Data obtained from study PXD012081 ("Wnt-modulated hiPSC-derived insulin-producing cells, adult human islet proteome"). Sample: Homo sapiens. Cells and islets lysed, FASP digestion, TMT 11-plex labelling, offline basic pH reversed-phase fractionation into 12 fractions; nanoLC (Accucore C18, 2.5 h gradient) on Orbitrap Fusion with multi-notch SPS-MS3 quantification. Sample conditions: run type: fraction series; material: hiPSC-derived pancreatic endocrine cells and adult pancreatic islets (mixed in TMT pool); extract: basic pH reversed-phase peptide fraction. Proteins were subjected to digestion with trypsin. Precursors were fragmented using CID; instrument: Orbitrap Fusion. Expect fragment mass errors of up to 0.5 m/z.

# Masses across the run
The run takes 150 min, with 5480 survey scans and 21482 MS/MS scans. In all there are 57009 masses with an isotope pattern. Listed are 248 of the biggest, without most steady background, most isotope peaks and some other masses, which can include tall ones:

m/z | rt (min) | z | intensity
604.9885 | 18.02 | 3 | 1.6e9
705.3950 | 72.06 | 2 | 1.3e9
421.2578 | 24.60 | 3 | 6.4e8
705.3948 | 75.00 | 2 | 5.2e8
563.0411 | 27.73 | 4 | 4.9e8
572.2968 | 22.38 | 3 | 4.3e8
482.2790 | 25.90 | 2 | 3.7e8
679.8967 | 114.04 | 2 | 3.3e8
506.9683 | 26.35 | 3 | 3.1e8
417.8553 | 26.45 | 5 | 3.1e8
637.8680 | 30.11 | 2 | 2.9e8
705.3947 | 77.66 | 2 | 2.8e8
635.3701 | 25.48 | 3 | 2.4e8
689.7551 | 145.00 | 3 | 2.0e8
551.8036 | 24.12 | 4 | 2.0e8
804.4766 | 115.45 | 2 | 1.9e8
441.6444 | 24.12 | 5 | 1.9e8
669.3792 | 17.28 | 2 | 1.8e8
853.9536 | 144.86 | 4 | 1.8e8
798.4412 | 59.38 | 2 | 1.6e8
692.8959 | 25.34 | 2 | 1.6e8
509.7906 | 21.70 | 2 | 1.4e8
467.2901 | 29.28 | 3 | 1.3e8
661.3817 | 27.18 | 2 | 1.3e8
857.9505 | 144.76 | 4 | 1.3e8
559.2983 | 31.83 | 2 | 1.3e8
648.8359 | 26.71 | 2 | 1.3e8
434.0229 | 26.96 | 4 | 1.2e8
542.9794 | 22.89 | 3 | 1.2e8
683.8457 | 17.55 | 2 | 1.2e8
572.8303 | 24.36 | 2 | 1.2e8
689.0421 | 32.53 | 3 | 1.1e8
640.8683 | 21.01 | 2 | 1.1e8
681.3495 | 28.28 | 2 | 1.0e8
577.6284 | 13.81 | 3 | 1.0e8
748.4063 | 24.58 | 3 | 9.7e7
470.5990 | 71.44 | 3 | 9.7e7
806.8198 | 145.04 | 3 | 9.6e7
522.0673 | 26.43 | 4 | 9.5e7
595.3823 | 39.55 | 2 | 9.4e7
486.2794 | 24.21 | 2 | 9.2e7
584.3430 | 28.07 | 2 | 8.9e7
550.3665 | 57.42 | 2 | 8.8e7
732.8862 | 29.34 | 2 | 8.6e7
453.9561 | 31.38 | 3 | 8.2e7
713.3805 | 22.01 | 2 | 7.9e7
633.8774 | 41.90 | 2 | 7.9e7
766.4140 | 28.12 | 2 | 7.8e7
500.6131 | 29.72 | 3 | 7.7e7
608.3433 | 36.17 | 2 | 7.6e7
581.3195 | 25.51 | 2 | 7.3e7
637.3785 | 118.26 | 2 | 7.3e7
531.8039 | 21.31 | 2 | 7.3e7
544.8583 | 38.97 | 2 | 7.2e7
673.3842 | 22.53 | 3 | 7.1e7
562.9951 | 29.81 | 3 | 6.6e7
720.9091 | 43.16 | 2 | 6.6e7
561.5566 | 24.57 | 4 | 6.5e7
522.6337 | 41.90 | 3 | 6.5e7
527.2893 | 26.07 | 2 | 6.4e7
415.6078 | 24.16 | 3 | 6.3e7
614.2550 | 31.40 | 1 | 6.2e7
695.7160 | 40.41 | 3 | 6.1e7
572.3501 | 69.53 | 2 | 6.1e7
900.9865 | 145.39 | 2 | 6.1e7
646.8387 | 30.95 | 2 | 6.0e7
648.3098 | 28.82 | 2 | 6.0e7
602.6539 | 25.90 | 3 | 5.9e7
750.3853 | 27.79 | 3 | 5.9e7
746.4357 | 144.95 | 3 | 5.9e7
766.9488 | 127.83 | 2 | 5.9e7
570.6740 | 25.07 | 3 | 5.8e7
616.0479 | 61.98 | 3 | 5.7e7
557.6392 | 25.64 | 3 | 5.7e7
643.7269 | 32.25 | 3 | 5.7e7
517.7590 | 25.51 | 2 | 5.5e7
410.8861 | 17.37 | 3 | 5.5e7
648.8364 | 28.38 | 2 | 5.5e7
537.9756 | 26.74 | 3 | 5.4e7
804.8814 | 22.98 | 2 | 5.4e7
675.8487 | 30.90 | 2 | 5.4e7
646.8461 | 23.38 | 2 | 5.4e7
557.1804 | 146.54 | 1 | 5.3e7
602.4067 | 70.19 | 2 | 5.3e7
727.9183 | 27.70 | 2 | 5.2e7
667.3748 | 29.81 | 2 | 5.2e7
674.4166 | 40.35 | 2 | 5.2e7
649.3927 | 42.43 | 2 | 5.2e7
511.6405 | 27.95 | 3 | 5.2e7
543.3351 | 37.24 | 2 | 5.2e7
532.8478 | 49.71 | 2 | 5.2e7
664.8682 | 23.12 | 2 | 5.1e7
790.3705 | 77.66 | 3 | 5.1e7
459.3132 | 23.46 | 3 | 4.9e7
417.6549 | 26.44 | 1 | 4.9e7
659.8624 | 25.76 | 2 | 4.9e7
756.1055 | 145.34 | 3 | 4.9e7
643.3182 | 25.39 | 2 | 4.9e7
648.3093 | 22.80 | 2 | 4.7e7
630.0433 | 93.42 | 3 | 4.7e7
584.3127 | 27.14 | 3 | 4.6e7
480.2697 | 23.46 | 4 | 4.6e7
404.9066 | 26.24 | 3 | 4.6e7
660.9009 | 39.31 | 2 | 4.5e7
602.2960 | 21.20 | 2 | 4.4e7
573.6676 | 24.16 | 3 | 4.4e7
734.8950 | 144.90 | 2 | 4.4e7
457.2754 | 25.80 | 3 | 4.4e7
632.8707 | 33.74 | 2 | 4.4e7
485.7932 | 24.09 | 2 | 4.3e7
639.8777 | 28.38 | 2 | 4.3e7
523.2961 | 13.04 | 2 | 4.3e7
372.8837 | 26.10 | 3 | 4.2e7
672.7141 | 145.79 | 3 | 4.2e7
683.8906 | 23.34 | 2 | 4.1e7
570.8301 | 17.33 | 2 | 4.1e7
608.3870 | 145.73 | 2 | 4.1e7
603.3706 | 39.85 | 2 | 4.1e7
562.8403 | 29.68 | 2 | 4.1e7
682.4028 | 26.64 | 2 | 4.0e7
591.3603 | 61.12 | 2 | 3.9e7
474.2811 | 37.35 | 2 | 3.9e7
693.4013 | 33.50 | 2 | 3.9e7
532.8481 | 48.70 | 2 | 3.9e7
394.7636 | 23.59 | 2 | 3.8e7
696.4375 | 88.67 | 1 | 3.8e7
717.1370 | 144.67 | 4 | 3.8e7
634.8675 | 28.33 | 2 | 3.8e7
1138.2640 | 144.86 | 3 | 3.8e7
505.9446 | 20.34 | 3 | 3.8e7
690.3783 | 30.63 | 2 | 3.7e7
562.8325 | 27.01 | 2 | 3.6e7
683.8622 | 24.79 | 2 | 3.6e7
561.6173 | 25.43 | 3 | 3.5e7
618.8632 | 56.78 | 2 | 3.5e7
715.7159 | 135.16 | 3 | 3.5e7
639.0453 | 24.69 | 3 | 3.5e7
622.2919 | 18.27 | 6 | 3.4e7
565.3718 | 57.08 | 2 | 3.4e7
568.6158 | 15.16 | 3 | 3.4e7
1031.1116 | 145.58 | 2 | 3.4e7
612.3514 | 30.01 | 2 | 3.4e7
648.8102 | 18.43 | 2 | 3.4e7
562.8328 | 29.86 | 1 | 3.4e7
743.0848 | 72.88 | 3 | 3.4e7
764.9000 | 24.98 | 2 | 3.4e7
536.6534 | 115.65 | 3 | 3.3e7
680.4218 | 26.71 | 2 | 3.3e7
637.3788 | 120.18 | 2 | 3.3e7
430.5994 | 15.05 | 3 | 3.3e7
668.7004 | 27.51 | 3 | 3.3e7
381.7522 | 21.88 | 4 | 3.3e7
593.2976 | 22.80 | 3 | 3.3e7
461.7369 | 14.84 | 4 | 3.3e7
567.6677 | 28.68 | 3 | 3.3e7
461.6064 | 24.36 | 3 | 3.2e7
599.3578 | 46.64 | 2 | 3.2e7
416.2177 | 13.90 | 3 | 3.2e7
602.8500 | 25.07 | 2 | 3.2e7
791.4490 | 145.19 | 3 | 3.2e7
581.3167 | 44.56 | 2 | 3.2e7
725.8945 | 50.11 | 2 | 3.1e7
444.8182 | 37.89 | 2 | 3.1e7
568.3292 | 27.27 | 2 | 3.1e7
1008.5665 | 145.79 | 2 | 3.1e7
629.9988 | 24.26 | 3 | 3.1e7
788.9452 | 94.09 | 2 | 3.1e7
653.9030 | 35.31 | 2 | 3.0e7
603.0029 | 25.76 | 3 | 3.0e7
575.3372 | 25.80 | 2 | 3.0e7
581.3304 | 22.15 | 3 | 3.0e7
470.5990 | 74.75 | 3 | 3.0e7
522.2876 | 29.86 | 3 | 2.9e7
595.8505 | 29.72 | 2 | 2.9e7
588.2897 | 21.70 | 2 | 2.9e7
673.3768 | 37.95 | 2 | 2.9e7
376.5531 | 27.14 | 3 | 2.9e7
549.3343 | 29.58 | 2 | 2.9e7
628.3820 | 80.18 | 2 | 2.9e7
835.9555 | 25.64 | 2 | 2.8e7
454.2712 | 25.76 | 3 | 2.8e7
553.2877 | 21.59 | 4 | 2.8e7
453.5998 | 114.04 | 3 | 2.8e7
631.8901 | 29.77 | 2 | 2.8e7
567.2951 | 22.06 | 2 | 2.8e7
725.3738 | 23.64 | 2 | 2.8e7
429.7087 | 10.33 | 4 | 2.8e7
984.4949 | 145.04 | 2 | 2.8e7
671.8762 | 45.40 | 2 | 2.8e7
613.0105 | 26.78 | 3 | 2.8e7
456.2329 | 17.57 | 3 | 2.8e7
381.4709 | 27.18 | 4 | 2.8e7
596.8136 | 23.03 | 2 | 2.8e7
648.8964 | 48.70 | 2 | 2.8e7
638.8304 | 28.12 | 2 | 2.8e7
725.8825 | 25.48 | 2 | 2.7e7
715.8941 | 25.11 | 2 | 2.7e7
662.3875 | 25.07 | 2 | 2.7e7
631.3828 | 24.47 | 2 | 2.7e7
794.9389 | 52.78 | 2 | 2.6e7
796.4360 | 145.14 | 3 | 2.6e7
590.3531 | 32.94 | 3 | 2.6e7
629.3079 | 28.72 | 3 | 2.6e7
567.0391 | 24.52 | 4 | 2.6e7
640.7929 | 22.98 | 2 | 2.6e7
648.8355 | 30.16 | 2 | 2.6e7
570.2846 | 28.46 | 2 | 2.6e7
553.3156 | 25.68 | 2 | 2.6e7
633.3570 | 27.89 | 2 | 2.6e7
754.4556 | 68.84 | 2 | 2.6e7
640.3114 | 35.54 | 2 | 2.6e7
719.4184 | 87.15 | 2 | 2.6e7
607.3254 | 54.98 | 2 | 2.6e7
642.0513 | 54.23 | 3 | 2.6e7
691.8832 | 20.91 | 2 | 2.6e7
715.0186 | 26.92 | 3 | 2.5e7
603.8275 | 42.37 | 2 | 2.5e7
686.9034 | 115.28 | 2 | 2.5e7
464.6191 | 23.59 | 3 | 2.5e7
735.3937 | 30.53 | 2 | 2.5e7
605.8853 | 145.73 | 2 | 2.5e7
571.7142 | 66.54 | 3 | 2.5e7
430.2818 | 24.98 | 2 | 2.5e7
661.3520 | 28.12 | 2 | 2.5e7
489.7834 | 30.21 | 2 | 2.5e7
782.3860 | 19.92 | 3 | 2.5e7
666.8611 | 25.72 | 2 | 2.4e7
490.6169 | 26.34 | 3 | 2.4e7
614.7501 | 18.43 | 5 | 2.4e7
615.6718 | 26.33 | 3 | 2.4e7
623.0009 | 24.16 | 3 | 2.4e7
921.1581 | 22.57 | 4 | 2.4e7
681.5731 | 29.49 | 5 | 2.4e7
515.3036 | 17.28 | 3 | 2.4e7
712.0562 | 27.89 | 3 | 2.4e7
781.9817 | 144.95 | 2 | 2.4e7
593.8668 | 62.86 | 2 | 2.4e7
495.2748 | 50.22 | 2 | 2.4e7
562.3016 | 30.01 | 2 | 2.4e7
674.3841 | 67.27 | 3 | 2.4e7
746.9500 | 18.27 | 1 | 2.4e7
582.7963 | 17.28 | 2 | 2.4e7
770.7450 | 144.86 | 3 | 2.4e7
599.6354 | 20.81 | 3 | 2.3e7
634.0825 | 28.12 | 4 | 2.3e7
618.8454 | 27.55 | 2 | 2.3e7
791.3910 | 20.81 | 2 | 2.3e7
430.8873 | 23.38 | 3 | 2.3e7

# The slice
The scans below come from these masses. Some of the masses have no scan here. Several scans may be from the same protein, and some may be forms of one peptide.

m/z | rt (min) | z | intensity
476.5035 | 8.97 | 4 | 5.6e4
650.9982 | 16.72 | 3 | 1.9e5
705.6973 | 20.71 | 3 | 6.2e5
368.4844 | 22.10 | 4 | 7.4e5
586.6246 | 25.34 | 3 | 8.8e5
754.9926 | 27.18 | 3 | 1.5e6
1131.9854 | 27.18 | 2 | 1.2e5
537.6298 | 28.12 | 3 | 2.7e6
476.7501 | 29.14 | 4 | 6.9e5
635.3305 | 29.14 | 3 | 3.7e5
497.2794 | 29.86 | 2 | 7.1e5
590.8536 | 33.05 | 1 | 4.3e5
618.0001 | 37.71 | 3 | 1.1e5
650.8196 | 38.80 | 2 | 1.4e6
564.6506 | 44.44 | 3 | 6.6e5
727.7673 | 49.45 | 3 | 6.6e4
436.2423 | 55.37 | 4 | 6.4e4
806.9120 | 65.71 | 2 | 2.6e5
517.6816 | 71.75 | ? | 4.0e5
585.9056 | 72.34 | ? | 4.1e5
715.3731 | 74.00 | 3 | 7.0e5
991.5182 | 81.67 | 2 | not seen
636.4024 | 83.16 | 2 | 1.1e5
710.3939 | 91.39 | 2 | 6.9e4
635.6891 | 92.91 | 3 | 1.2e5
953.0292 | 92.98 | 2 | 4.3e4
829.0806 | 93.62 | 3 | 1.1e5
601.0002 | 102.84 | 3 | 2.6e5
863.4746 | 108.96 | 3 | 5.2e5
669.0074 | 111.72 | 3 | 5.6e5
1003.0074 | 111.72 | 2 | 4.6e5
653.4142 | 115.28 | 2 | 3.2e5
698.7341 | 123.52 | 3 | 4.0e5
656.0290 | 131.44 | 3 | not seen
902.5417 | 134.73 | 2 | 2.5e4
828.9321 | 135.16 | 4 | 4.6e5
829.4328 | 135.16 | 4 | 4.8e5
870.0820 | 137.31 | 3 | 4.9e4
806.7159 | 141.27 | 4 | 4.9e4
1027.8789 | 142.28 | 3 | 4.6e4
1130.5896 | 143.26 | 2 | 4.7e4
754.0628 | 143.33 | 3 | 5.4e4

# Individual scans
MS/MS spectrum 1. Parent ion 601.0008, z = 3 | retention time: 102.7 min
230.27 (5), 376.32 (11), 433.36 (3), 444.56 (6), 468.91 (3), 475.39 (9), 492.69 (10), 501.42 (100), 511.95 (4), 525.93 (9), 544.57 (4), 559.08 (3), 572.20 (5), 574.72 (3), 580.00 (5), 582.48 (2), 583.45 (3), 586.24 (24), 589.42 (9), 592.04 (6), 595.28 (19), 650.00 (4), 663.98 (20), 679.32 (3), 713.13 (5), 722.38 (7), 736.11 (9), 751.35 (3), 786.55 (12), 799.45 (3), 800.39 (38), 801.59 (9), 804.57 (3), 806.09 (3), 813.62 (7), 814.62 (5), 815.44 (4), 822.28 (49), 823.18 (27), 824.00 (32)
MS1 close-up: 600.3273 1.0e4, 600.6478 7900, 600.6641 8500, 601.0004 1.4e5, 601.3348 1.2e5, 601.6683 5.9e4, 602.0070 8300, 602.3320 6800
Peaks accounted for:
376.32	y1
475.39	y2
751.35	y4
433.36	y5++
559.08	y7++
679.32	y9++
736.11	y10++
822.28	b5
468.91	b6++
525.93	b7++
663.98	b9++
804.57	b5-H2O
595.28	prec-H2O+++
823.18	b5 13C
Ranked matches:
1) [+229.1629]-TLQLDNNFEVK[+229.1629] with a sodium ion in place of a proton (+21.982 Da); the site is not settled - strong

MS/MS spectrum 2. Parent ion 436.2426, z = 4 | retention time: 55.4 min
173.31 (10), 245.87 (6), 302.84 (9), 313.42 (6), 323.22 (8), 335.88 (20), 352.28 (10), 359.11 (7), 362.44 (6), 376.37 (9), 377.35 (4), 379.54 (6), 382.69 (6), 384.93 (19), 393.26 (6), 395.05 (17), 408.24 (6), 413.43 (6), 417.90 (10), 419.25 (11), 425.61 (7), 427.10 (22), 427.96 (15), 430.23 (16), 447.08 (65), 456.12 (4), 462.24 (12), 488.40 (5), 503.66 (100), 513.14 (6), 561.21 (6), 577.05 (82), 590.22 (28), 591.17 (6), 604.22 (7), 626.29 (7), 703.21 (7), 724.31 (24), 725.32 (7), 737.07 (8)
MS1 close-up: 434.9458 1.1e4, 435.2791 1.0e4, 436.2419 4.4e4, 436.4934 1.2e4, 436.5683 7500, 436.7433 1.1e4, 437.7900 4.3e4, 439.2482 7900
Peaks accounted for:
376.37	y1
513.14	y2
626.29	y3
447.08	y5++
503.66	y6++
335.88	y6+++
577.05	y7++
384.93	y7+++
462.24	y9+++
359.11	b1
430.23	b2
590.22	b3
737.07	b4
425.61	b5++
591.17	b3 13C
Ranked matches:
1) [+229.1629]-EAC[+57.0215]FLEHLHK[+229.1629] - very strong

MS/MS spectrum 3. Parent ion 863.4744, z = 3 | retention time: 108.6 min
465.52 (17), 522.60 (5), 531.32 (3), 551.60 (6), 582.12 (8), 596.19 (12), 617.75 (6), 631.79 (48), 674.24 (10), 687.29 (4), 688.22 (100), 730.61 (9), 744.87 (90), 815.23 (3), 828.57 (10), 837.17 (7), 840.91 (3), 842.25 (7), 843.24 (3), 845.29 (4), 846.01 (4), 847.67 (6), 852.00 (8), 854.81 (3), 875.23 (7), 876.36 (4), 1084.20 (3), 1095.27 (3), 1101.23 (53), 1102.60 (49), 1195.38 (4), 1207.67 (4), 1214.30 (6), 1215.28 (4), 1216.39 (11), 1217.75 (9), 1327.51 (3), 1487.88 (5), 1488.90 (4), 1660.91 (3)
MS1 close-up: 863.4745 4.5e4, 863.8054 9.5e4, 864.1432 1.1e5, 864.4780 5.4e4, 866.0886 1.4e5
Peaks accounted for:
875.23	y8
1101.23	y10
1214.30	y11
1327.51	y12
1095.27	y18++
730.61	y18+++
465.52	b5++
596.19	b7++
631.79	b8++
688.22	b9++
1487.88	b10
744.87	b10++
1207.67	b19++
876.36	y8 13C
1215.28	y11 13C
1488.90	b10 13C
Ranked matches:
1) [+229.1629]-AVGK[+229.1629]DNFALIPEGTNGIEER - strong

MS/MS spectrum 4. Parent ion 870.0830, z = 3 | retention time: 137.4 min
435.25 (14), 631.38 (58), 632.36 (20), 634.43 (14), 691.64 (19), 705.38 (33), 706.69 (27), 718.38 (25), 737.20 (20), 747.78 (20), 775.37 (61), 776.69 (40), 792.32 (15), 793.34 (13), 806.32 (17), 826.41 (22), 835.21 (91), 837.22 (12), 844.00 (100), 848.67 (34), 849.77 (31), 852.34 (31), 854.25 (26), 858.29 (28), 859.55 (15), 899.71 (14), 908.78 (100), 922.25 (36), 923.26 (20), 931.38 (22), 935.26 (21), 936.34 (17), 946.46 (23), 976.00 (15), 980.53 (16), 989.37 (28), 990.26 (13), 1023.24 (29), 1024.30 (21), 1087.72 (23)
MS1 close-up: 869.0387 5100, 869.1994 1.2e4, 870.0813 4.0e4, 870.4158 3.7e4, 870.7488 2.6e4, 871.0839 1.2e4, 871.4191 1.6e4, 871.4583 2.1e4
Peaks accounted for:
435.25	y3
631.38	y5
718.38	y6
775.37	y7
922.25	y8
706.69	y12++
837.22	y14++
634.43	b4
705.38	b5
806.32	b6
737.20	b11++
844.00	b13++
989.37	b16++
1087.72	b18++
980.53	b16-H2O++
632.36	y5 13C
923.26	y8 13C
Ranked matches:
1) [+229.1629]-VYAAATEDM[+15.9949]DC[+57.0215]LTFGSPVLM[+15.9949]R - very strong

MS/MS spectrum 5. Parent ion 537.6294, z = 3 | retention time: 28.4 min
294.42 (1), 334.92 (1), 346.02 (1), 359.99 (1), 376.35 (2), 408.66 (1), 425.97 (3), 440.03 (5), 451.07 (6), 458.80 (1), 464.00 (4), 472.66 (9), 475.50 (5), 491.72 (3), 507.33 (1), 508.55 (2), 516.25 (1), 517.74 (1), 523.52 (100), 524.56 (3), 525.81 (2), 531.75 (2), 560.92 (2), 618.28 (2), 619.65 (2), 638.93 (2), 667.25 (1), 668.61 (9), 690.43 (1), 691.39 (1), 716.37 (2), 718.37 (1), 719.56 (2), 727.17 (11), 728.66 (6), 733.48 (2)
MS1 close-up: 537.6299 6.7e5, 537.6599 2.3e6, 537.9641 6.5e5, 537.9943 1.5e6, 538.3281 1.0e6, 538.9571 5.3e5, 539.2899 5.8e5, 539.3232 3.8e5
Peaks accounted for:
472.66	b4++
668.61	b2-H2O
464.00	b4-H2O++
531.75	prec-H2O+++
Ranked matches:
1) [+229.1629]-K[+229.1629]VEEAFNC[+57.0215]R - strong

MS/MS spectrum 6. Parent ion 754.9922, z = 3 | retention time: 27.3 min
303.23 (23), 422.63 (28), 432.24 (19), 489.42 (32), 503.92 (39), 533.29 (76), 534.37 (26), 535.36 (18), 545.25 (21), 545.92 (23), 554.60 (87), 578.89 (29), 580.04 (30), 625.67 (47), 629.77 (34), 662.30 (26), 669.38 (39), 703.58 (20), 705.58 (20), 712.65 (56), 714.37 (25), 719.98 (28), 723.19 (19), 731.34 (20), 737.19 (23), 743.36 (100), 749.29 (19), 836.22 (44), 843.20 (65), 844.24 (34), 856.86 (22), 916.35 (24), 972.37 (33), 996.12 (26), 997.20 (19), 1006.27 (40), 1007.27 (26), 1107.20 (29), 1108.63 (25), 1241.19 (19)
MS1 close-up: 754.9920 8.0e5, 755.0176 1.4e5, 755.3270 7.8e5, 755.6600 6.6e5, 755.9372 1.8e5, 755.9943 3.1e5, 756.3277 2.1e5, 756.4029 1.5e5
Peaks accounted for:
303.23	y2
432.24	y3
533.29	y4
662.30	y5
749.29	y6
836.22	y7
996.12	y8
578.89	y9++
843.20	b5
1006.27	b6
1107.20	b7
916.35	b13++
731.34	y6-H2O
856.86	b12-H2O++
714.37	b9++ or b4
534.37	y4 13C
844.24	b5 13C
997.20	y8 13C
1007.27	b6 13C
Ranked matches:
1) [+229.1629]-VC[+57.0215]PQEYTC[+57.0215]C[+57.0215]SSETEQR - very strong

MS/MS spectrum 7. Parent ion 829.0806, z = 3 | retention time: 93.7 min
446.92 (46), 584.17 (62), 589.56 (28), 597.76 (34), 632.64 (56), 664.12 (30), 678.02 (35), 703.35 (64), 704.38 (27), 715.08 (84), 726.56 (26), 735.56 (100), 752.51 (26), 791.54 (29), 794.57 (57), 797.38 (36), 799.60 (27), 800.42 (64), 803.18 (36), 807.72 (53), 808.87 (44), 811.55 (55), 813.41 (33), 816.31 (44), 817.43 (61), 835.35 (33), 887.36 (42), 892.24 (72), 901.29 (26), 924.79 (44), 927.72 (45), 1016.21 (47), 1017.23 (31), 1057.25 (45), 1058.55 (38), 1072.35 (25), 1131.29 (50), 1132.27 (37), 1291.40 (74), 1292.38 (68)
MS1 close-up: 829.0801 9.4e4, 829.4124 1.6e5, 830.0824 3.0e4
Peaks accounted for:
703.35	y6
816.31	y7
887.36	y8
1016.21	y9
1131.29	y10
1291.40	y11
924.79	y16++
1072.35	y19++
752.51	b5
1057.25	b8
597.76	b9++
678.02	b10++
735.56	b11++
799.60	b12++
835.35	b13++
927.72	b15++
715.08	y12++ or y19+++
726.56	b11-H2O++ or b11-NH3++
791.54	b12-NH3++ or b6-H2O
892.24	b14++ or b7-H2O
704.38	y6 13C
1017.23	y9 13C
1132.27	y10 13C
1292.38	y11 13C
Ranked matches:
1) [+229.1629]-IGTHNGTFHC[+57.0215]DEALAC[+57.0215]ALLR - very strong

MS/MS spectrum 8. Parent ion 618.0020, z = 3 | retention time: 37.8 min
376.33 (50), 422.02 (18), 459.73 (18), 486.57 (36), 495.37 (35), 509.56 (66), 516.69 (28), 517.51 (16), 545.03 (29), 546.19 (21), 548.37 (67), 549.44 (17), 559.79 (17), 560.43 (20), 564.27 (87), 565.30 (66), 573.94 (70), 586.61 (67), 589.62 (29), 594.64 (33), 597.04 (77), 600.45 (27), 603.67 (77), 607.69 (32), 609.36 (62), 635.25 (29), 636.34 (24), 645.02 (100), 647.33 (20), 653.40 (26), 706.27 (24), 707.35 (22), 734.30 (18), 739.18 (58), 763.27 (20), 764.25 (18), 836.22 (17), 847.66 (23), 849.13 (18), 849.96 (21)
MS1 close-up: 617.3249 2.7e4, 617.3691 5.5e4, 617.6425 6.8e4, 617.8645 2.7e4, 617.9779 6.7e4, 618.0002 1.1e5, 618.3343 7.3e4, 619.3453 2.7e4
Peaks accounted for:
376.33	y1
548.37	y3
647.33	y4
635.25	y9++
422.02	b5++
486.57	b6++
559.79	b7++
603.67	b8++
739.18	b11++
734.30	y5 or y11++
549.44	y3 13C
Ranked matches:
1) [+229.1629]-RTPEEEFSVGDK[+229.1629] - very strong

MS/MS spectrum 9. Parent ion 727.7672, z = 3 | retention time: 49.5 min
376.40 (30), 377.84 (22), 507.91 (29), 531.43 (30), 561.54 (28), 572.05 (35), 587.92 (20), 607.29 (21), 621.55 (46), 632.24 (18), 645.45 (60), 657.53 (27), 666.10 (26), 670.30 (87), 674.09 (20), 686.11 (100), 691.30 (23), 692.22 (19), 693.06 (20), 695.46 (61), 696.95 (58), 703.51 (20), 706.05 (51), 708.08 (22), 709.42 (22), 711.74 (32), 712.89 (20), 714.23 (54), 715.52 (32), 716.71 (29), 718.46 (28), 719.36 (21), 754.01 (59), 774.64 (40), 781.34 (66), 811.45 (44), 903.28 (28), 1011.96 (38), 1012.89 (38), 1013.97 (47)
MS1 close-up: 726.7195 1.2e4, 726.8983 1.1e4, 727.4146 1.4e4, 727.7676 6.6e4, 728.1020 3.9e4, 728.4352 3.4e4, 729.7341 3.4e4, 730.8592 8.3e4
Peaks accounted for:
376.40	y1
657.53	y4
377.84	y5++
811.45	y6
507.91	b6++
572.05	b8++
621.55	b9++
686.11	b10++
714.23	b11++
903.28	b15++
Ranked matches:
1) [+229.1629]-GPSK[+229.1629]GEAGVEGPPLAK[+229.1629] - strong

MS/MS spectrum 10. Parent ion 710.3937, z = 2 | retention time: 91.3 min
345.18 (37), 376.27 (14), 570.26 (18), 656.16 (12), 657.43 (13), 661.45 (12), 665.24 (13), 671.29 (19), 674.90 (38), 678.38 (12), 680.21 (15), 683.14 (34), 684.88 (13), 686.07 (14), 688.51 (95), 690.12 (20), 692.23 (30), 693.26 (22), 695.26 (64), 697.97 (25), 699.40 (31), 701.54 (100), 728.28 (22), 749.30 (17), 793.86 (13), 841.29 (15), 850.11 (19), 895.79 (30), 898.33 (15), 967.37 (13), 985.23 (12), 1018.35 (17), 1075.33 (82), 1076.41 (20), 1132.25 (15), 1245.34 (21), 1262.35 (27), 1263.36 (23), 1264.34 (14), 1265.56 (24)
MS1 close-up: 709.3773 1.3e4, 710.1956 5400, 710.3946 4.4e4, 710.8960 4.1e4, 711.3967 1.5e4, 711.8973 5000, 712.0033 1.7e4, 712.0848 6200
Peaks accounted for:
692.23	y6
749.30	y7
850.11	y8
1018.35	y10
1075.33	y11
345.18	b1
570.26	b4
671.29	b5
728.28	b6
841.29	b7
898.33	b8
985.23	b9
1132.25	b10
1245.34	b11
967.37	b9-H2O
701.54	prec-H2O++
1076.41	y11 13C
Ranked matches:
1) [+229.1629]-DGPATGLGSFLR - very strong

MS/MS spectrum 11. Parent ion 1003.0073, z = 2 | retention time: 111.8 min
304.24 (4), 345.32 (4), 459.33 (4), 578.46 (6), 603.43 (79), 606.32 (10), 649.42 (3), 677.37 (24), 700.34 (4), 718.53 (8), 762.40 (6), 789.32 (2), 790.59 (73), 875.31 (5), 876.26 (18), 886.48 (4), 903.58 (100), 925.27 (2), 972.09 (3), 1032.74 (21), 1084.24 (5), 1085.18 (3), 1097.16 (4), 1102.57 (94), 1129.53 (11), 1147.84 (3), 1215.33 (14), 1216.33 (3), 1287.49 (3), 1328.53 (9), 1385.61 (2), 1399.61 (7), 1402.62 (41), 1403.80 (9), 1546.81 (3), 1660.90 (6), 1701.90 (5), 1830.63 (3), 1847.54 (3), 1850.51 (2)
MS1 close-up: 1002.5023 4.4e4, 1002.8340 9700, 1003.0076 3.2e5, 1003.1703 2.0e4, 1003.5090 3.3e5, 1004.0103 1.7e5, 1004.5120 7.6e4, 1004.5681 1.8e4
Peaks accounted for:
304.24	y2
603.43	y5
718.53	y6
876.26	y8
1102.57	y10
1215.33	y11
1328.53	y12
1399.61	y13
1546.81	y14
1660.90	y15
345.32	b1
459.33	b2
606.32	b3
677.37	b4
790.59	b5
903.58	b6
1129.53	b8
1287.49	b10
1402.62	b11
1701.90	b14
886.48	b6-NH3
1385.61	b11-NH3
578.46	a3
649.42	a4
762.40	a5
1216.33	y11 13C
1403.80	b11 13C
Ranked matches:
1) [+229.1629]-DNFALIPEGTN[+0.9840]GIEER - very strong

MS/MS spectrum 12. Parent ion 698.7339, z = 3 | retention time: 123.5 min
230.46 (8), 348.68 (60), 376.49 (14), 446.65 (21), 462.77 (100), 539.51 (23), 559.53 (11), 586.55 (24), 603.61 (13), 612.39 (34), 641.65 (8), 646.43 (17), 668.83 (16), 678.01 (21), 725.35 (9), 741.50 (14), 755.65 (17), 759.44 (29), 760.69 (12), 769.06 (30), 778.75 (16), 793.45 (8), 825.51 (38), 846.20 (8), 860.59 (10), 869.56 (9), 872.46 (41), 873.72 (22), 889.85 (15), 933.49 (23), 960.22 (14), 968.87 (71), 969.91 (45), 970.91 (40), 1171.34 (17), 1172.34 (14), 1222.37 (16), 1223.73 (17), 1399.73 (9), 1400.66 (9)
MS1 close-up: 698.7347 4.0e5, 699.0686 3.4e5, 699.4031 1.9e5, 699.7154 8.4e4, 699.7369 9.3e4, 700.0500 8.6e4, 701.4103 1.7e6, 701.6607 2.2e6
Peaks accounted for:
376.49	y1
539.51	y2
348.68	y3++
462.77	y5++
668.83	y9++
725.35	y10++
889.85	y13++
559.53	b3
646.43	b4
759.44	b5
872.46	b6
586.55	b9++
1399.73	b11
778.75	b12++
793.45	y4-NH3
741.50	b5-H2O
1400.66	b11 13C
Ranked matches:
1) [+229.1629]-SEISLLPSDIDRYK[+229.1629] - very strong

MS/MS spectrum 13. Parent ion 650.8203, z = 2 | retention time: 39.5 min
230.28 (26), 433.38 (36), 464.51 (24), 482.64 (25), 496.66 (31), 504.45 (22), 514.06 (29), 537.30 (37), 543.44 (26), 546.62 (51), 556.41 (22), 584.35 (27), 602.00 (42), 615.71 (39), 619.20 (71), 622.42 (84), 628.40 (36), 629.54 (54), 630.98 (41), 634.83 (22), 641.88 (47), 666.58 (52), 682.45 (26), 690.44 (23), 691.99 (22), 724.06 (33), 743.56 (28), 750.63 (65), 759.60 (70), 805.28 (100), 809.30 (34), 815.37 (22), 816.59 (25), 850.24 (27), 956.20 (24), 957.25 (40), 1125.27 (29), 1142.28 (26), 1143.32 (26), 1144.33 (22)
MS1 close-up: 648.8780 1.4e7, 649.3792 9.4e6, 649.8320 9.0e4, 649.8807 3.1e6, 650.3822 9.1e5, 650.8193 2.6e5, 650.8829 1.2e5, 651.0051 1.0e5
Peaks accounted for: no ion series assigned
Ranked matches: no peptide assigned

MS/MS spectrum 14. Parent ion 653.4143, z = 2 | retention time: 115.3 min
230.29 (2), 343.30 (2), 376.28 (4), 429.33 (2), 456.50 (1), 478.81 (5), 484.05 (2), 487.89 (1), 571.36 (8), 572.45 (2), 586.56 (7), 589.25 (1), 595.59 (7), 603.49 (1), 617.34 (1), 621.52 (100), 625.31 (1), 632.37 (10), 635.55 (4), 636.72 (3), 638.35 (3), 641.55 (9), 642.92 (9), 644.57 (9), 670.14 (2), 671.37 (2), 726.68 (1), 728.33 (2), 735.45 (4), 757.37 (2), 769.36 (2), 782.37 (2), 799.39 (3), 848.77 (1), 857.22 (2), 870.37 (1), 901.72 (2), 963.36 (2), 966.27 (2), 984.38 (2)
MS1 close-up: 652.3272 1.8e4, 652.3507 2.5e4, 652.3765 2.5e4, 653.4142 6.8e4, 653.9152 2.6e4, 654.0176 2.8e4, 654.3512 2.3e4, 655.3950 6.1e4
Peaks accounted for:
376.28	y1
735.45	y4
343.30	b1
571.36	b3
799.39	b5-H2O
644.57	prec-H2O++
572.45	b3 13C
Ranked matches:
1) [+229.1629]-ILDVM[+15.9949]LK[+229.1629] - strong

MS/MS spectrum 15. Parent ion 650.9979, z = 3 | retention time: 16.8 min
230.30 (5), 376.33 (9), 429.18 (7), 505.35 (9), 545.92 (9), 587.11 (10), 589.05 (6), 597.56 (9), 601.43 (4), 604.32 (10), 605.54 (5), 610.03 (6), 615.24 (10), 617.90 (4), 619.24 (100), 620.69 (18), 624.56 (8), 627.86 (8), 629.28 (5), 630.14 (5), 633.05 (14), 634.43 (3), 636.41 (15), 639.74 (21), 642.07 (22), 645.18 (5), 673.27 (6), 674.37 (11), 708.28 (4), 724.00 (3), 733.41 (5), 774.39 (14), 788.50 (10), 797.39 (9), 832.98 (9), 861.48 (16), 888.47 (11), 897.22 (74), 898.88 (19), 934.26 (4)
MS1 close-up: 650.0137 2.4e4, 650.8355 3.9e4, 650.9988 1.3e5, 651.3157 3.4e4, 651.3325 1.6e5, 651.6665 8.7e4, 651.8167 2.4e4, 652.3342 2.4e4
Peaks accounted for:
376.33	y1
505.35	y2
604.32	y3
733.41	y4
861.48	y5
639.74	y8++
832.98	y11++
673.27	b4
774.39	b5
545.92	b7++
610.03	b8++
674.37	b9++
724.00	b10++
788.50	b11++
Ranked matches:
1) [+229.1629]-GPC[+57.0215]ETC[+57.0215]RQEVEK[+229.1629] - very strong

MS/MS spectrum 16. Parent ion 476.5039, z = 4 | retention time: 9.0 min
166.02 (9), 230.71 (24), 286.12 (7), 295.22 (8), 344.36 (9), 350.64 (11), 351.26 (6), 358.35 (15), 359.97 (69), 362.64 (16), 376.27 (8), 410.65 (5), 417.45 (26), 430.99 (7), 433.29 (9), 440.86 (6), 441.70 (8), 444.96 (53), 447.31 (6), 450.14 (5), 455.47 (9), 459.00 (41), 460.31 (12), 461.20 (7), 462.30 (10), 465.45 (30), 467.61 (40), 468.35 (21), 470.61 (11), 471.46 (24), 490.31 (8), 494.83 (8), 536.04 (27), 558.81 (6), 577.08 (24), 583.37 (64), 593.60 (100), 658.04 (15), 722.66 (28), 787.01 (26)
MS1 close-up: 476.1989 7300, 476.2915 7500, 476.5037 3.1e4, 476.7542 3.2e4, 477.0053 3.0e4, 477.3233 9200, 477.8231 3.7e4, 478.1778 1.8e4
Peaks accounted for:
166.02	y2++
460.31	y3
230.71	y3++
295.22	y4++
359.97	y5++
417.45	y6++
358.35	b3++
471.46	b5++
536.04	b6++
593.60	b7++
658.04	b8++
722.66	b9++
787.01	b10++
577.08	b11+++
Ranked matches:
1) [+229.1629]-GK[+229.1629]APEEDEEERR - very strong

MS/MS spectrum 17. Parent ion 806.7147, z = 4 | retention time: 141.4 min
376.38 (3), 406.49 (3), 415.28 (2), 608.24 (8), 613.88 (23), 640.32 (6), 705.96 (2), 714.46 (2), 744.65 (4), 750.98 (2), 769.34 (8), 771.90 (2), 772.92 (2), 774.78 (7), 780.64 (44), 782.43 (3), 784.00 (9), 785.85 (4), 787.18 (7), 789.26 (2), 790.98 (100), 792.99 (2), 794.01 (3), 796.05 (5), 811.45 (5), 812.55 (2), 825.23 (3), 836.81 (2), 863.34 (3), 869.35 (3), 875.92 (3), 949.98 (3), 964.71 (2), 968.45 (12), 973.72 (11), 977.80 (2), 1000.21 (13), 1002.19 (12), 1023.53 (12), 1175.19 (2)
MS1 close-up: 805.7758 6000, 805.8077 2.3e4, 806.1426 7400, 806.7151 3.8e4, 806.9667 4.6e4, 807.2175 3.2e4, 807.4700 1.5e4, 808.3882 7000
Peaks accounted for:
376.38	y1
714.46	y4
811.45	y5
406.49	y5++
613.88	y7++
744.65	y9++
794.01	y10++
973.72	y13++
1000.21	b13++
812.55	y5 13C
Ranked matches:
1) [+229.1629]-M[+15.9949]MENGIK[+229.1629]PVYVFDGK[+229.1629]PPQLK[+229.1629] - weak
2) [+229.1629]-MM[+15.9949]ENGIK[+229.1629]PVYVFDGK[+229.1629]PPQLK[+229.1629] - weak
Localization is not certain.

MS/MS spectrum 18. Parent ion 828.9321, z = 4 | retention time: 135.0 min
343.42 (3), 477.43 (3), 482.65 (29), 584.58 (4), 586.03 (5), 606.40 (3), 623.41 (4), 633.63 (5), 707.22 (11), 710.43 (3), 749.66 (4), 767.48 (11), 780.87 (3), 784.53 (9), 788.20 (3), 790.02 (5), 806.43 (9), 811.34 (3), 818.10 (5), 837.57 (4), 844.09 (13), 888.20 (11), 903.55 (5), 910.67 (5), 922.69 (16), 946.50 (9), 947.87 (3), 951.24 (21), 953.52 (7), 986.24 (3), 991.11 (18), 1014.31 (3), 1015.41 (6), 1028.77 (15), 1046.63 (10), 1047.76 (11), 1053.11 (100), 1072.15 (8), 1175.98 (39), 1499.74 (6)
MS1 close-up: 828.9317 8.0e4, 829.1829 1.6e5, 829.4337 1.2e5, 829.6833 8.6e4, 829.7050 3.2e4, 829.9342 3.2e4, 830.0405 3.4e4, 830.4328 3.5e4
Peaks accounted for:
477.43	y2
606.40	y3
482.65	y4++
749.66	y8++
922.69	y10++
951.24	y11++
1015.41	y12++
1072.15	y13++
844.09	y16+++
910.67	y18+++
991.11	y20+++
343.42	b1
584.58	b3
784.53	b5
586.03	b8++
707.22	b10++
1175.98	b17++
767.48	b5-NH3 or y14+++
946.50	y4-NH3 or b19+++
Ranked matches:
1) [+229.1629]-LLQAETERLEGWC[+57.0215]C[+57.0215]QMDK[+229.1629]ETK[+229.1629] - very strong

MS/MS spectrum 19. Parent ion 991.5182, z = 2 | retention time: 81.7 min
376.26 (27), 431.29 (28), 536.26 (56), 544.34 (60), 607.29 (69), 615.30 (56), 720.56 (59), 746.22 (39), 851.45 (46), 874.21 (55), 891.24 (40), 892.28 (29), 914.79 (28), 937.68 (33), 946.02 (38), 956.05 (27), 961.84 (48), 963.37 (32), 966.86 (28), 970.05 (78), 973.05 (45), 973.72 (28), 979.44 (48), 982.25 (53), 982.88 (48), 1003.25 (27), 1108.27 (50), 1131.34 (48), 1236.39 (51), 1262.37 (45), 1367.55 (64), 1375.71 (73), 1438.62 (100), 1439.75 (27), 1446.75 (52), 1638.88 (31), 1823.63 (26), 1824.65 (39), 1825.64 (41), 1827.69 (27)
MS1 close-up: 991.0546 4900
Peaks accounted for:
376.26	y1
536.26	y2
607.29	y3
720.56	y4
851.45	y5
979.44	y6
1108.27	y7
1236.39	y8
1367.55	y9
1438.62	y10
1638.88	y12
431.29	b2
544.34	b3
615.30	b4
746.22	b5
874.21	b6
1003.25	b7
1131.34	b8
1262.37	b9
1375.71	b10
1446.75	b11
982.25	prec-H2O++
1439.75	y10 13C
Ranked matches:
1) [+229.1629]-NSIAMQEQMLAC[+57.0215]K[+229.1629] - very strong

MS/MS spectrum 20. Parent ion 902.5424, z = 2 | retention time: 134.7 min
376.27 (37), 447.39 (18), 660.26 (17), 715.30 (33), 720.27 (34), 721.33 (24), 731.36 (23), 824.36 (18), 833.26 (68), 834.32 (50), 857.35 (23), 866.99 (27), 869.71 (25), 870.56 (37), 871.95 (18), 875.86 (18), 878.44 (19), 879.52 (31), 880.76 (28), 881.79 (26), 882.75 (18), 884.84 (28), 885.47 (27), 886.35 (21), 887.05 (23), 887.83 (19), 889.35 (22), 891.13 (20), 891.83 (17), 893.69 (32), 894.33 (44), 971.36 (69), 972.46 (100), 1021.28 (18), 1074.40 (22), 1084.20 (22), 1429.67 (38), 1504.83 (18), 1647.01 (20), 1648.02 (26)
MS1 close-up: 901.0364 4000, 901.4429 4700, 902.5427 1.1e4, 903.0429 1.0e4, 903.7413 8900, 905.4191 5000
Peaks accounted for:
376.27	y1
447.39	y2
660.26	y4
971.36	y7
720.27	b5
833.26	b6
857.35	y6-NH3
893.69	prec-H2O++
894.33	prec-NH3++
Ranked matches:
1) [+229.1629]-AFASNLPTLNVAK[+229.1629] - strong

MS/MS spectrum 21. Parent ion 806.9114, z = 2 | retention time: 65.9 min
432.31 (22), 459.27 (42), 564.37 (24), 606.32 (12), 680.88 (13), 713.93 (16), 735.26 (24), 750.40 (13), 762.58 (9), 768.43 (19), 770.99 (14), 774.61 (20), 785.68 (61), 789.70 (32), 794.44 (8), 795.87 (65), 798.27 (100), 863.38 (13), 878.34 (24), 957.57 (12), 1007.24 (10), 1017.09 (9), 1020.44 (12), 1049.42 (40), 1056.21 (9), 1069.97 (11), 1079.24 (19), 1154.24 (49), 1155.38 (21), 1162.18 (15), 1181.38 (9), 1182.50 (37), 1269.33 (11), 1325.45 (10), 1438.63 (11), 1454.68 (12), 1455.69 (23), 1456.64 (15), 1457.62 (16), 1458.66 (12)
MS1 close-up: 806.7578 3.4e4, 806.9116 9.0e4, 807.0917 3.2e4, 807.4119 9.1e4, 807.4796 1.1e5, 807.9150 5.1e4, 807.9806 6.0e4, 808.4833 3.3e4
Peaks accounted for:
564.37	y4
750.40	y6
878.34	y7
1007.24	y8
1154.24	y9
1269.33	y10
459.27	b2
606.32	b3
735.26	b4
863.38	b5
1049.42	b7
1325.45	b9
1438.63	b10
798.27	prec-H2O++
1155.38	y9 13C
Ranked matches:
1) [+229.1629]-NDFEQGELYLR - very strong

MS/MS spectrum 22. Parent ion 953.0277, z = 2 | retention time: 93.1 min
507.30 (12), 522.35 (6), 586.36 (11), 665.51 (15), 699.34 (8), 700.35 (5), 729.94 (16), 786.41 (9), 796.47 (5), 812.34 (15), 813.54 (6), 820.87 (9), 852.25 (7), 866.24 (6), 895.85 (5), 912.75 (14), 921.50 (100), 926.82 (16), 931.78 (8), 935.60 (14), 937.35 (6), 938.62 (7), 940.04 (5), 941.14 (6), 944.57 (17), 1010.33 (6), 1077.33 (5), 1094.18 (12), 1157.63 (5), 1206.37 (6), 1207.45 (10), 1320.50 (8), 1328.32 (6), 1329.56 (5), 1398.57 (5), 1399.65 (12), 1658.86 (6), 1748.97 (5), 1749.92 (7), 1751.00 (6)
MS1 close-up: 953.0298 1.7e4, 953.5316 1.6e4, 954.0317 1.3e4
Peaks accounted for:
507.30	y2
586.36	b3
699.34	b4
812.34	b5
1398.57	b10
813.54	b5 13C
Ranked matches:
1) [+229.1629]-NLEILQNQTDMK[+229.1629] - strong

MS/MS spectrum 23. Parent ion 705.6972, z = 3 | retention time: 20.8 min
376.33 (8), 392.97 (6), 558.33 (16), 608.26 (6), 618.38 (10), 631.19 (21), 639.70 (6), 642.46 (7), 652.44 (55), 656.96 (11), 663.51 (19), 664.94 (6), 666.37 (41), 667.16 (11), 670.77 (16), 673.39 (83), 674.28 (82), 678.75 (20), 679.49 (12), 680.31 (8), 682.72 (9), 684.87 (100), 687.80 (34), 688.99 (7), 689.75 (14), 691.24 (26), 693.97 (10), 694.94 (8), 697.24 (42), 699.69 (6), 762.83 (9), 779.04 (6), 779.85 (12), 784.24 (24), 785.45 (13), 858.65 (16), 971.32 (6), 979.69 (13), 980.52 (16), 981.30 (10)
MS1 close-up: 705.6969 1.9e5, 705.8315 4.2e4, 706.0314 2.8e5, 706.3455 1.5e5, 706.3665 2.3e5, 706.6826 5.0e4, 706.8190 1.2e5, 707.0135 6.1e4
Peaks accounted for:
558.33	y6
687.80	y7
392.97	y8++
631.19	b10++
666.37	b11++
858.65	b15++
971.32	b18++
779.85	b13++ or b4
688.99	y7 13C
Ranked matches:
1) [+229.1629]-TYRENVGGPGAPEGTPAGR - strong

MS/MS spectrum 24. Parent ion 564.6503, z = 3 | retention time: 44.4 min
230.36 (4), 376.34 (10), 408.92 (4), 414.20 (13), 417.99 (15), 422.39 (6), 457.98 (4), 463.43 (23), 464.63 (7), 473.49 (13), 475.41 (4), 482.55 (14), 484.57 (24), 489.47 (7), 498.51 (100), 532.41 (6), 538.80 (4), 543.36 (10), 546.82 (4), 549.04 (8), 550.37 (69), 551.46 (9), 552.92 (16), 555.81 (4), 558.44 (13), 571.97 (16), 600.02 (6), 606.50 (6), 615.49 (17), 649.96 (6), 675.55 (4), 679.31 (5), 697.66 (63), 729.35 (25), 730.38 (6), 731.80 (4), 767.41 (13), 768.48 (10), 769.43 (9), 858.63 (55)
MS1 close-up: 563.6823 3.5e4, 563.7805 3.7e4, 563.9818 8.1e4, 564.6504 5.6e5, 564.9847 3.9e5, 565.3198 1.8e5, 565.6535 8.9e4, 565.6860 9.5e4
Peaks accounted for:
376.34	y1
463.43	y2
550.37	y3
697.66	y4
417.99	y5++
482.55	y6++
546.82	y7++
675.55	y10++
543.36	b3
729.35	b5
858.63	b6
498.51	b7++
571.97	b8++
615.49	b9++
532.41	y3-H2O
408.92	y5-H2O++
473.49	y6-H2O++
489.47	b7-H2O++
606.50	b9-H2O++
649.96	b10-H2O++
551.46	y3 13C
730.38	b5 13C
Ranked matches:
1) [+229.1629]-LISGEEHFSSK[+229.1629] - very strong

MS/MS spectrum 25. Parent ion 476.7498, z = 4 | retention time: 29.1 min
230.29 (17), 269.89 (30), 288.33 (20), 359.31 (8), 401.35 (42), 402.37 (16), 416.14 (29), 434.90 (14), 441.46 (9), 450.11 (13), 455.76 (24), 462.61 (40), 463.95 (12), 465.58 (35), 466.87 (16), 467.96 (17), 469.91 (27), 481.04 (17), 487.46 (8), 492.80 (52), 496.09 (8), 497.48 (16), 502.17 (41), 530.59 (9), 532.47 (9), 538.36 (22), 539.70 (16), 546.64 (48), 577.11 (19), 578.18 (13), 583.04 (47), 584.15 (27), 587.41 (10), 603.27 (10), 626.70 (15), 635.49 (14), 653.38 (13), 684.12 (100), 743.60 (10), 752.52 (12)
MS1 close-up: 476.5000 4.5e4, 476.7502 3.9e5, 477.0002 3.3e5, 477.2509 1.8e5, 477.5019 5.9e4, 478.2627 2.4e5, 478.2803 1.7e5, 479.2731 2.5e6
Peaks accounted for:
288.33	y2
401.35	y3
538.36	y4
269.89	y4++
653.38	y5
434.90	y8+++
359.31	b1
603.27	b3
481.04	b4++
546.64	b5++
626.70	b6++
684.12	b7++
752.52	b8++
502.17	b8+++
402.37	y3 13C
Ranked matches:
1) [+229.1629]-EDEK[+229.1629]MC[+57.0215]DHLIR - very strong

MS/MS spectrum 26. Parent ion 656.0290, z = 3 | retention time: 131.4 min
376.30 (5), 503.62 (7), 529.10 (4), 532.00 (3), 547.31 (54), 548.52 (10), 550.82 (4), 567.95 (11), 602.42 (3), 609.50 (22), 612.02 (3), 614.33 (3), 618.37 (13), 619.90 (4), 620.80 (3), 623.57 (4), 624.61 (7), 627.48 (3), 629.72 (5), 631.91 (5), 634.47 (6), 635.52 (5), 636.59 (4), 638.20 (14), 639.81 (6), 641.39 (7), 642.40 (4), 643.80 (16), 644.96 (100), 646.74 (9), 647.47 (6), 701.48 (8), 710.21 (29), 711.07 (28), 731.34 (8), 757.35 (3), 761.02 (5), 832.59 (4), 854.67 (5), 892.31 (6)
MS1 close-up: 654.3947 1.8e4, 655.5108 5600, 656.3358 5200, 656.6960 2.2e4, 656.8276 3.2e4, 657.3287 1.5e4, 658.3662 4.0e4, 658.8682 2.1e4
Peaks accounted for:
547.31	y5
731.34	y7
614.33	b4
892.31	b6
567.95	b8++
618.37	b9++
710.21	b11++
609.50	b9-H2O++
644.96	b10-H2O++
Ranked matches:
1) [+229.1629]-ALVTYDLETAIPSSTR - strong

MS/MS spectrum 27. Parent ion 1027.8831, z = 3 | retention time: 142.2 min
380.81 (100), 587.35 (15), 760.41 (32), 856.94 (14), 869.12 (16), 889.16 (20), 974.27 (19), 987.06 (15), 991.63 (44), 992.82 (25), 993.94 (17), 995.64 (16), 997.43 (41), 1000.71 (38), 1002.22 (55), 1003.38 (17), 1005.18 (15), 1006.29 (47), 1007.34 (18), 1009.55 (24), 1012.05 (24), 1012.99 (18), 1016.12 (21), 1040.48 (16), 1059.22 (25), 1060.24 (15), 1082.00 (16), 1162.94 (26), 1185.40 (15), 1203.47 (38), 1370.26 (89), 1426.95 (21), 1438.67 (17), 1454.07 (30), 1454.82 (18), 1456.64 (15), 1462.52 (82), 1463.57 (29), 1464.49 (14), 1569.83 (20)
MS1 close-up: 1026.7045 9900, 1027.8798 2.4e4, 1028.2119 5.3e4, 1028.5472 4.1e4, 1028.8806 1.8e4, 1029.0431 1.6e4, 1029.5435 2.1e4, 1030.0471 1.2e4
Peaks accounted for:
760.41	y6
380.81	y6++
856.94	y16++
1012.05	y19++
1040.48	y20++
1370.26	y26++
889.16	b6
1002.22	b7
1059.22	b8
1456.64	b12
1569.83	b13
1454.07	b26++
1185.40	y10-NH3
974.27	a7
1003.38	b7 13C
1060.24	b8 13C
Ranked matches:
1) [+229.1629]-IGQNC[+57.0215]SIGPNVSLGPGVVVEDGVC[+57.0215]IRR - strong

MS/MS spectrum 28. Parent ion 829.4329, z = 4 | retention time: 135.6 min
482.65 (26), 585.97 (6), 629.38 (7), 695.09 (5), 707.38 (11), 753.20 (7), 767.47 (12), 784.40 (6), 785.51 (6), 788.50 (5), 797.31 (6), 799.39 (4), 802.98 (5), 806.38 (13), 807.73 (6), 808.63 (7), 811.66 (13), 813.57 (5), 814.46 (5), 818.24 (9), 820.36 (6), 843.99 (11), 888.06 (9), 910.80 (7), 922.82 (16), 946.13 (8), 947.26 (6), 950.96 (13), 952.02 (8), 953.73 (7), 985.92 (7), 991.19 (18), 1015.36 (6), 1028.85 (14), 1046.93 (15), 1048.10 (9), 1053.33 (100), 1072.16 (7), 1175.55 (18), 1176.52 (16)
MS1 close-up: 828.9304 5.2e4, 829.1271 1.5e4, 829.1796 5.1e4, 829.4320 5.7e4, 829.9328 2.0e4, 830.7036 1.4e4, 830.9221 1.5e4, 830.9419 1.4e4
Peaks accounted for:
482.65	y4++
922.82	y10++
950.96	y11++
1072.16	y13++
843.99	y16+++
991.19	y20+++
784.40	b5
585.97	b8++
707.38	b10++
1175.55	b17++
767.47	b5-NH3 or y14+++
Ranked matches:
1) [+229.1629]-LLQAETERLEGWC[+57.0215]C[+57.0215]QMDK[+229.1629]ETK[+229.1629] via the M+2 peak - very strong

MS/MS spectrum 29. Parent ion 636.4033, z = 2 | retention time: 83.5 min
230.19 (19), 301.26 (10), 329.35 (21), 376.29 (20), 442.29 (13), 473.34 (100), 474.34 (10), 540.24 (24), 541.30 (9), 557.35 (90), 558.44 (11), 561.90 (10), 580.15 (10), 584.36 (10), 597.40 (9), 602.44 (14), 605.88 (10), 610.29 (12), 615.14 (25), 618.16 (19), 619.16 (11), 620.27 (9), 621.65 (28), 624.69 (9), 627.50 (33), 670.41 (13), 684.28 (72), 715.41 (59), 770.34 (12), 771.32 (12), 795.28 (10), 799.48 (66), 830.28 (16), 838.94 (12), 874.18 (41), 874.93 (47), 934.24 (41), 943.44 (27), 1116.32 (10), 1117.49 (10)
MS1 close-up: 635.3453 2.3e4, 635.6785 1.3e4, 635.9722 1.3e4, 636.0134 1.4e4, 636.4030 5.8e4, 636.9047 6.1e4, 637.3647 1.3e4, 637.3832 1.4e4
Peaks accounted for:
376.29	y1
473.34	y2
602.44	y3
715.41	y4
943.44	y6
329.35	b1
442.29	b2
557.35	b3
670.41	b4
799.48	b5
584.36	y3-H2O
301.26	a1
627.50	prec-H2O++
474.34	y2 13C
558.44	b3 13C
Ranked matches:
1) [+229.1629]-VLDLEPK[+229.1629] - very strong

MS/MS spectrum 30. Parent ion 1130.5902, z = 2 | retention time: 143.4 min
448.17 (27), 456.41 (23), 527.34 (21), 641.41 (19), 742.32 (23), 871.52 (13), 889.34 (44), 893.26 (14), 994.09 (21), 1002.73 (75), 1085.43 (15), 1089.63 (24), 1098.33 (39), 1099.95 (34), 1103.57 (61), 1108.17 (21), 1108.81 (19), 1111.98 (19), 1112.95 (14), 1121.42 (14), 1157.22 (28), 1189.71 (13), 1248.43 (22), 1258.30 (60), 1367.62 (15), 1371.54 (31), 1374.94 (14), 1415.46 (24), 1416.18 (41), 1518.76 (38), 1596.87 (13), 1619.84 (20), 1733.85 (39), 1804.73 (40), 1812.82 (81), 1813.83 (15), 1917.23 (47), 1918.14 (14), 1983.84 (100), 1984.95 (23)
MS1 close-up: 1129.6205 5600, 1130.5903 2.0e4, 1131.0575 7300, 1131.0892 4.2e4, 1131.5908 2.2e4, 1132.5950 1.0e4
Peaks accounted for:
448.17	y4
893.26	y8
994.09	y9
1157.22	y10
1258.30	y11
1371.54	y12
1518.76	y13
1619.84	y14
1733.85	y15
1804.73	y16
456.41	b2
527.34	b3
641.41	b4
742.32	b5
889.34	b6
1002.73	b7
1103.57	b8
1367.62	b10
1596.87	b12
1812.82	b14
871.52	b6-H2O
1085.43	b8-H2O
1248.43	b9-H2O
1121.42	prec-H2O++
1813.83	b14 13C
Ranked matches:
1) [+229.1629]-ILANTFITYTTQTDGDTR - very strong

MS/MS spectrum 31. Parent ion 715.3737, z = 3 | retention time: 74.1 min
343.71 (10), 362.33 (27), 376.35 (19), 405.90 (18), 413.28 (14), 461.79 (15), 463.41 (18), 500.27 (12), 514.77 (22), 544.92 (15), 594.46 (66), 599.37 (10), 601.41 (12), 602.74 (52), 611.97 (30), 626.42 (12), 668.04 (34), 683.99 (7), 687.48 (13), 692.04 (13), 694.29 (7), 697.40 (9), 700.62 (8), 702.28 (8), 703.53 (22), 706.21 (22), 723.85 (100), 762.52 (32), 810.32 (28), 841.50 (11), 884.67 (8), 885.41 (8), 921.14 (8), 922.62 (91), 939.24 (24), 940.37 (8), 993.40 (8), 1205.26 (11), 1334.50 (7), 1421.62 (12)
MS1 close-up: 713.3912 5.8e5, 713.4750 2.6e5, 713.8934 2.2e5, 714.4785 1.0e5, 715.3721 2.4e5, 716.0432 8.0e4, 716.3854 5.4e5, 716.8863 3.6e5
Peaks accounted for:
376.35	y1
463.41	y2
626.42	y3
723.85	y4
362.33	y4++
810.32	y5
405.90	y5++
611.97	y9++
692.04	y10++
599.37	b3
762.52	b4
922.62	b5
1334.50	b9
668.04	b9++
1421.62	b10
841.50	b12++
544.92	b7-H2O++
594.46	b8-H2O++
702.28	b10-H2O++
Ranked matches:
1) [+229.1629]-QLQYC[+57.0215]PSVESPYSK[+229.1629] - very strong

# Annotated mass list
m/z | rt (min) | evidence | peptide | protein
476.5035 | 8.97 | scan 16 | [+229.1629]-GK[+229.1629]APEEDEEERR | SPG7
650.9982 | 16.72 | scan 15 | [+229.1629]-GPC[+57.0215]ETC[+57.0215]RQEVEK[+229.1629] | NFXL1
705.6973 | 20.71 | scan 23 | [+229.1629]-TYRENVGGPGAPEGTPAGR | BICRA
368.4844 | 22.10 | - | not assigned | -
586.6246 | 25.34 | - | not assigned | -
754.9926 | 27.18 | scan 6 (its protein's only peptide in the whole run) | [+229.1629]-VC[+57.0215]PQEYTC[+57.0215]C[+57.0215]SSETEQR | GPC2 (rests on one peptide)
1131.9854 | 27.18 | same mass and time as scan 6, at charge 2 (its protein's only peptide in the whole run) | [+229.1629]-VC[+57.0215]PQEYTC[+57.0215]C[+57.0215]SSETEQR | GPC2 (rests on one peptide)
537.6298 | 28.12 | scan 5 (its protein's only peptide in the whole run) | [+229.1629]-K[+229.1629]VEEAFNC[+57.0215]R | THOP1 (rests on one peptide)
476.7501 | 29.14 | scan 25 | [+229.1629]-EDEK[+229.1629]MC[+57.0215]DHLIR | LRBA
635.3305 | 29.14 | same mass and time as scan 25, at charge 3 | [+229.1629]-EDEK[+229.1629]MC[+57.0215]DHLIR | LRBA
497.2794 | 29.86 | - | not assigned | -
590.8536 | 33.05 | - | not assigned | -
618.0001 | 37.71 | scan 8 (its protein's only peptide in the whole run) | [+229.1629]-RTPEEEFSVGDK[+229.1629] | ANKRD11 (rests on one peptide)
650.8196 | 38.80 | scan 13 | not assigned | -
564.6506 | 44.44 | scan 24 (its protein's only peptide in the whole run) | [+229.1629]-LISGEEHFSSK[+229.1629] | DCUN1D5 (rests on one peptide)
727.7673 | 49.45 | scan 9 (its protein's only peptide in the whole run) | [+229.1629]-GPSK[+229.1629]GEAGVEGPPLAK[+229.1629] | CASKIN1 (rests on one peptide)
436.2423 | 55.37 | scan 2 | [+229.1629]-EAC[+57.0215]FLEHLHK[+229.1629] | BICRA
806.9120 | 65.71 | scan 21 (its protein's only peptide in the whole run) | [+229.1629]-NDFEQGELYLR | LACTB (rests on one peptide)
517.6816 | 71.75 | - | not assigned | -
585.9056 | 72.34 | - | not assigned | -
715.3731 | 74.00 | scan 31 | [+229.1629]-QLQYC[+57.0215]PSVESPYSK[+229.1629] | CTNND2
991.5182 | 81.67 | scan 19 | [+229.1629]-NSIAMQEQMLAC[+57.0215]K[+229.1629] | LRBA
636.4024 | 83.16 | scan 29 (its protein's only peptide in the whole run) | [+229.1629]-VLDLEPK[+229.1629] | COIL (rests on one peptide)
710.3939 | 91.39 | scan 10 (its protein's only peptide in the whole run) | [+229.1629]-DGPATGLGSFLR | POLE (rests on one peptide)
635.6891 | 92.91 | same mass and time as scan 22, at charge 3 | [+229.1629]-NLEILQNQTDMK[+229.1629] | MSH3
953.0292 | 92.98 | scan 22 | [+229.1629]-NLEILQNQTDMK[+229.1629] | MSH3
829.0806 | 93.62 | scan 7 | [+229.1629]-IGTHNGTFHC[+57.0215]DEALAC[+57.0215]ALLR | MYG1
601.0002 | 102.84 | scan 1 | [+229.1629]-TLQLDNNFEVK[+229.1629] plus a sodium ion in place of a proton (+21.982 Da), site not determined | PRPF19
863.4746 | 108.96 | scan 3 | [+229.1629]-AVGK[+229.1629]DNFALIPEGTNGIEER | DPYSL4
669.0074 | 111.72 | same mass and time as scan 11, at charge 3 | [+229.1629]-DNFALIPEGTN[+0.9840]GIEER | DPYSL4
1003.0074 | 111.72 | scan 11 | [+229.1629]-DNFALIPEGTN[+0.9840]GIEER | DPYSL4
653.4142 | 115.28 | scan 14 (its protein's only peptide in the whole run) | [+229.1629]-ILDVM[+15.9949]LK[+229.1629] | CCDC134 (rests on one peptide)
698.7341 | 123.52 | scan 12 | [+229.1629]-SEISLLPSDIDRYK[+229.1629] | GPD2
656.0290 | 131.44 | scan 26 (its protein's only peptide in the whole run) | [+229.1629]-ALVTYDLETAIPSSTR | ATM (rests on one peptide)
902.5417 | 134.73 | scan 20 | [+229.1629]-AFASNLPTLNVAK[+229.1629] | BICRA
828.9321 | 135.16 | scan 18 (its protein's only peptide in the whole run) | [+229.1629]-LLQAETERLEGWC[+57.0215]C[+57.0215]QMDK[+229.1629]ETK[+229.1629] | DLGAP4 (rests on one peptide)
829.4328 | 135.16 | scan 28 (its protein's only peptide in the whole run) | [+229.1629]-LLQAETERLEGWC[+57.0215]C[+57.0215]QMDK[+229.1629]ETK[+229.1629] via the M+2 peak | DLGAP4 (rests on one peptide)
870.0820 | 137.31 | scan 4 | [+229.1629]-VYAAATEDM[+15.9949]DC[+57.0215]LTFGSPVLM[+15.9949]R | FEN1
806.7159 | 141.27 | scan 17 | [+229.1629]-M[+15.9949]MENGIK[+229.1629]PVYVFDGK[+229.1629]PPQLK[+229.1629] (site uncertain) | FEN1
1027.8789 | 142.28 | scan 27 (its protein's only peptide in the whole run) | [+229.1629]-IGQNC[+57.0215]SIGPNVSLGPGVVVEDGVC[+57.0215]IRR | GMPPB (rests on one peptide)
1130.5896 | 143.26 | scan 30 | [+229.1629]-ILANTFITYTTQTDGDTR | NFXL1
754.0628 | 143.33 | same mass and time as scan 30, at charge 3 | [+229.1629]-ILANTFITYTTQTDGDTR | NFXL1

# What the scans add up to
- Scans 2, 20 and 23: 3 peptides of BRD4-interacting chromatin-remodeling complex-associated protein (BICRA, Q9NZM4). These scans cover residues 1037-1049, 1081-1090 and 1390-1408 of its 1560 residues.
- Scans 3 and 11: 2 peptides of Dihydropyrimidinase-related protein 4 (DPYSL4, O14531). These scans cover residues 342-361 of its 572 residues.
- Scans 4 and 17: 2 peptides of Flap endonuclease 1 (FEN1, P39748). These scans cover residues 74-93 and 172-192 of its 380 residues.
- Scans 15 and 30: 2 peptides of NF-X1-type zinc finger protein NFXL1 (NFXL1, Q6ZNB6). These scans cover residues 123-140 and 436-447 of its 911 residues.
- Scans 19 and 25: 2 peptides of Lipopolysaccharide-responsive and beige-like anchor protein (LRBA, P50851). These scans cover residues 511-523 and 1930-1940 of its 2863 residues.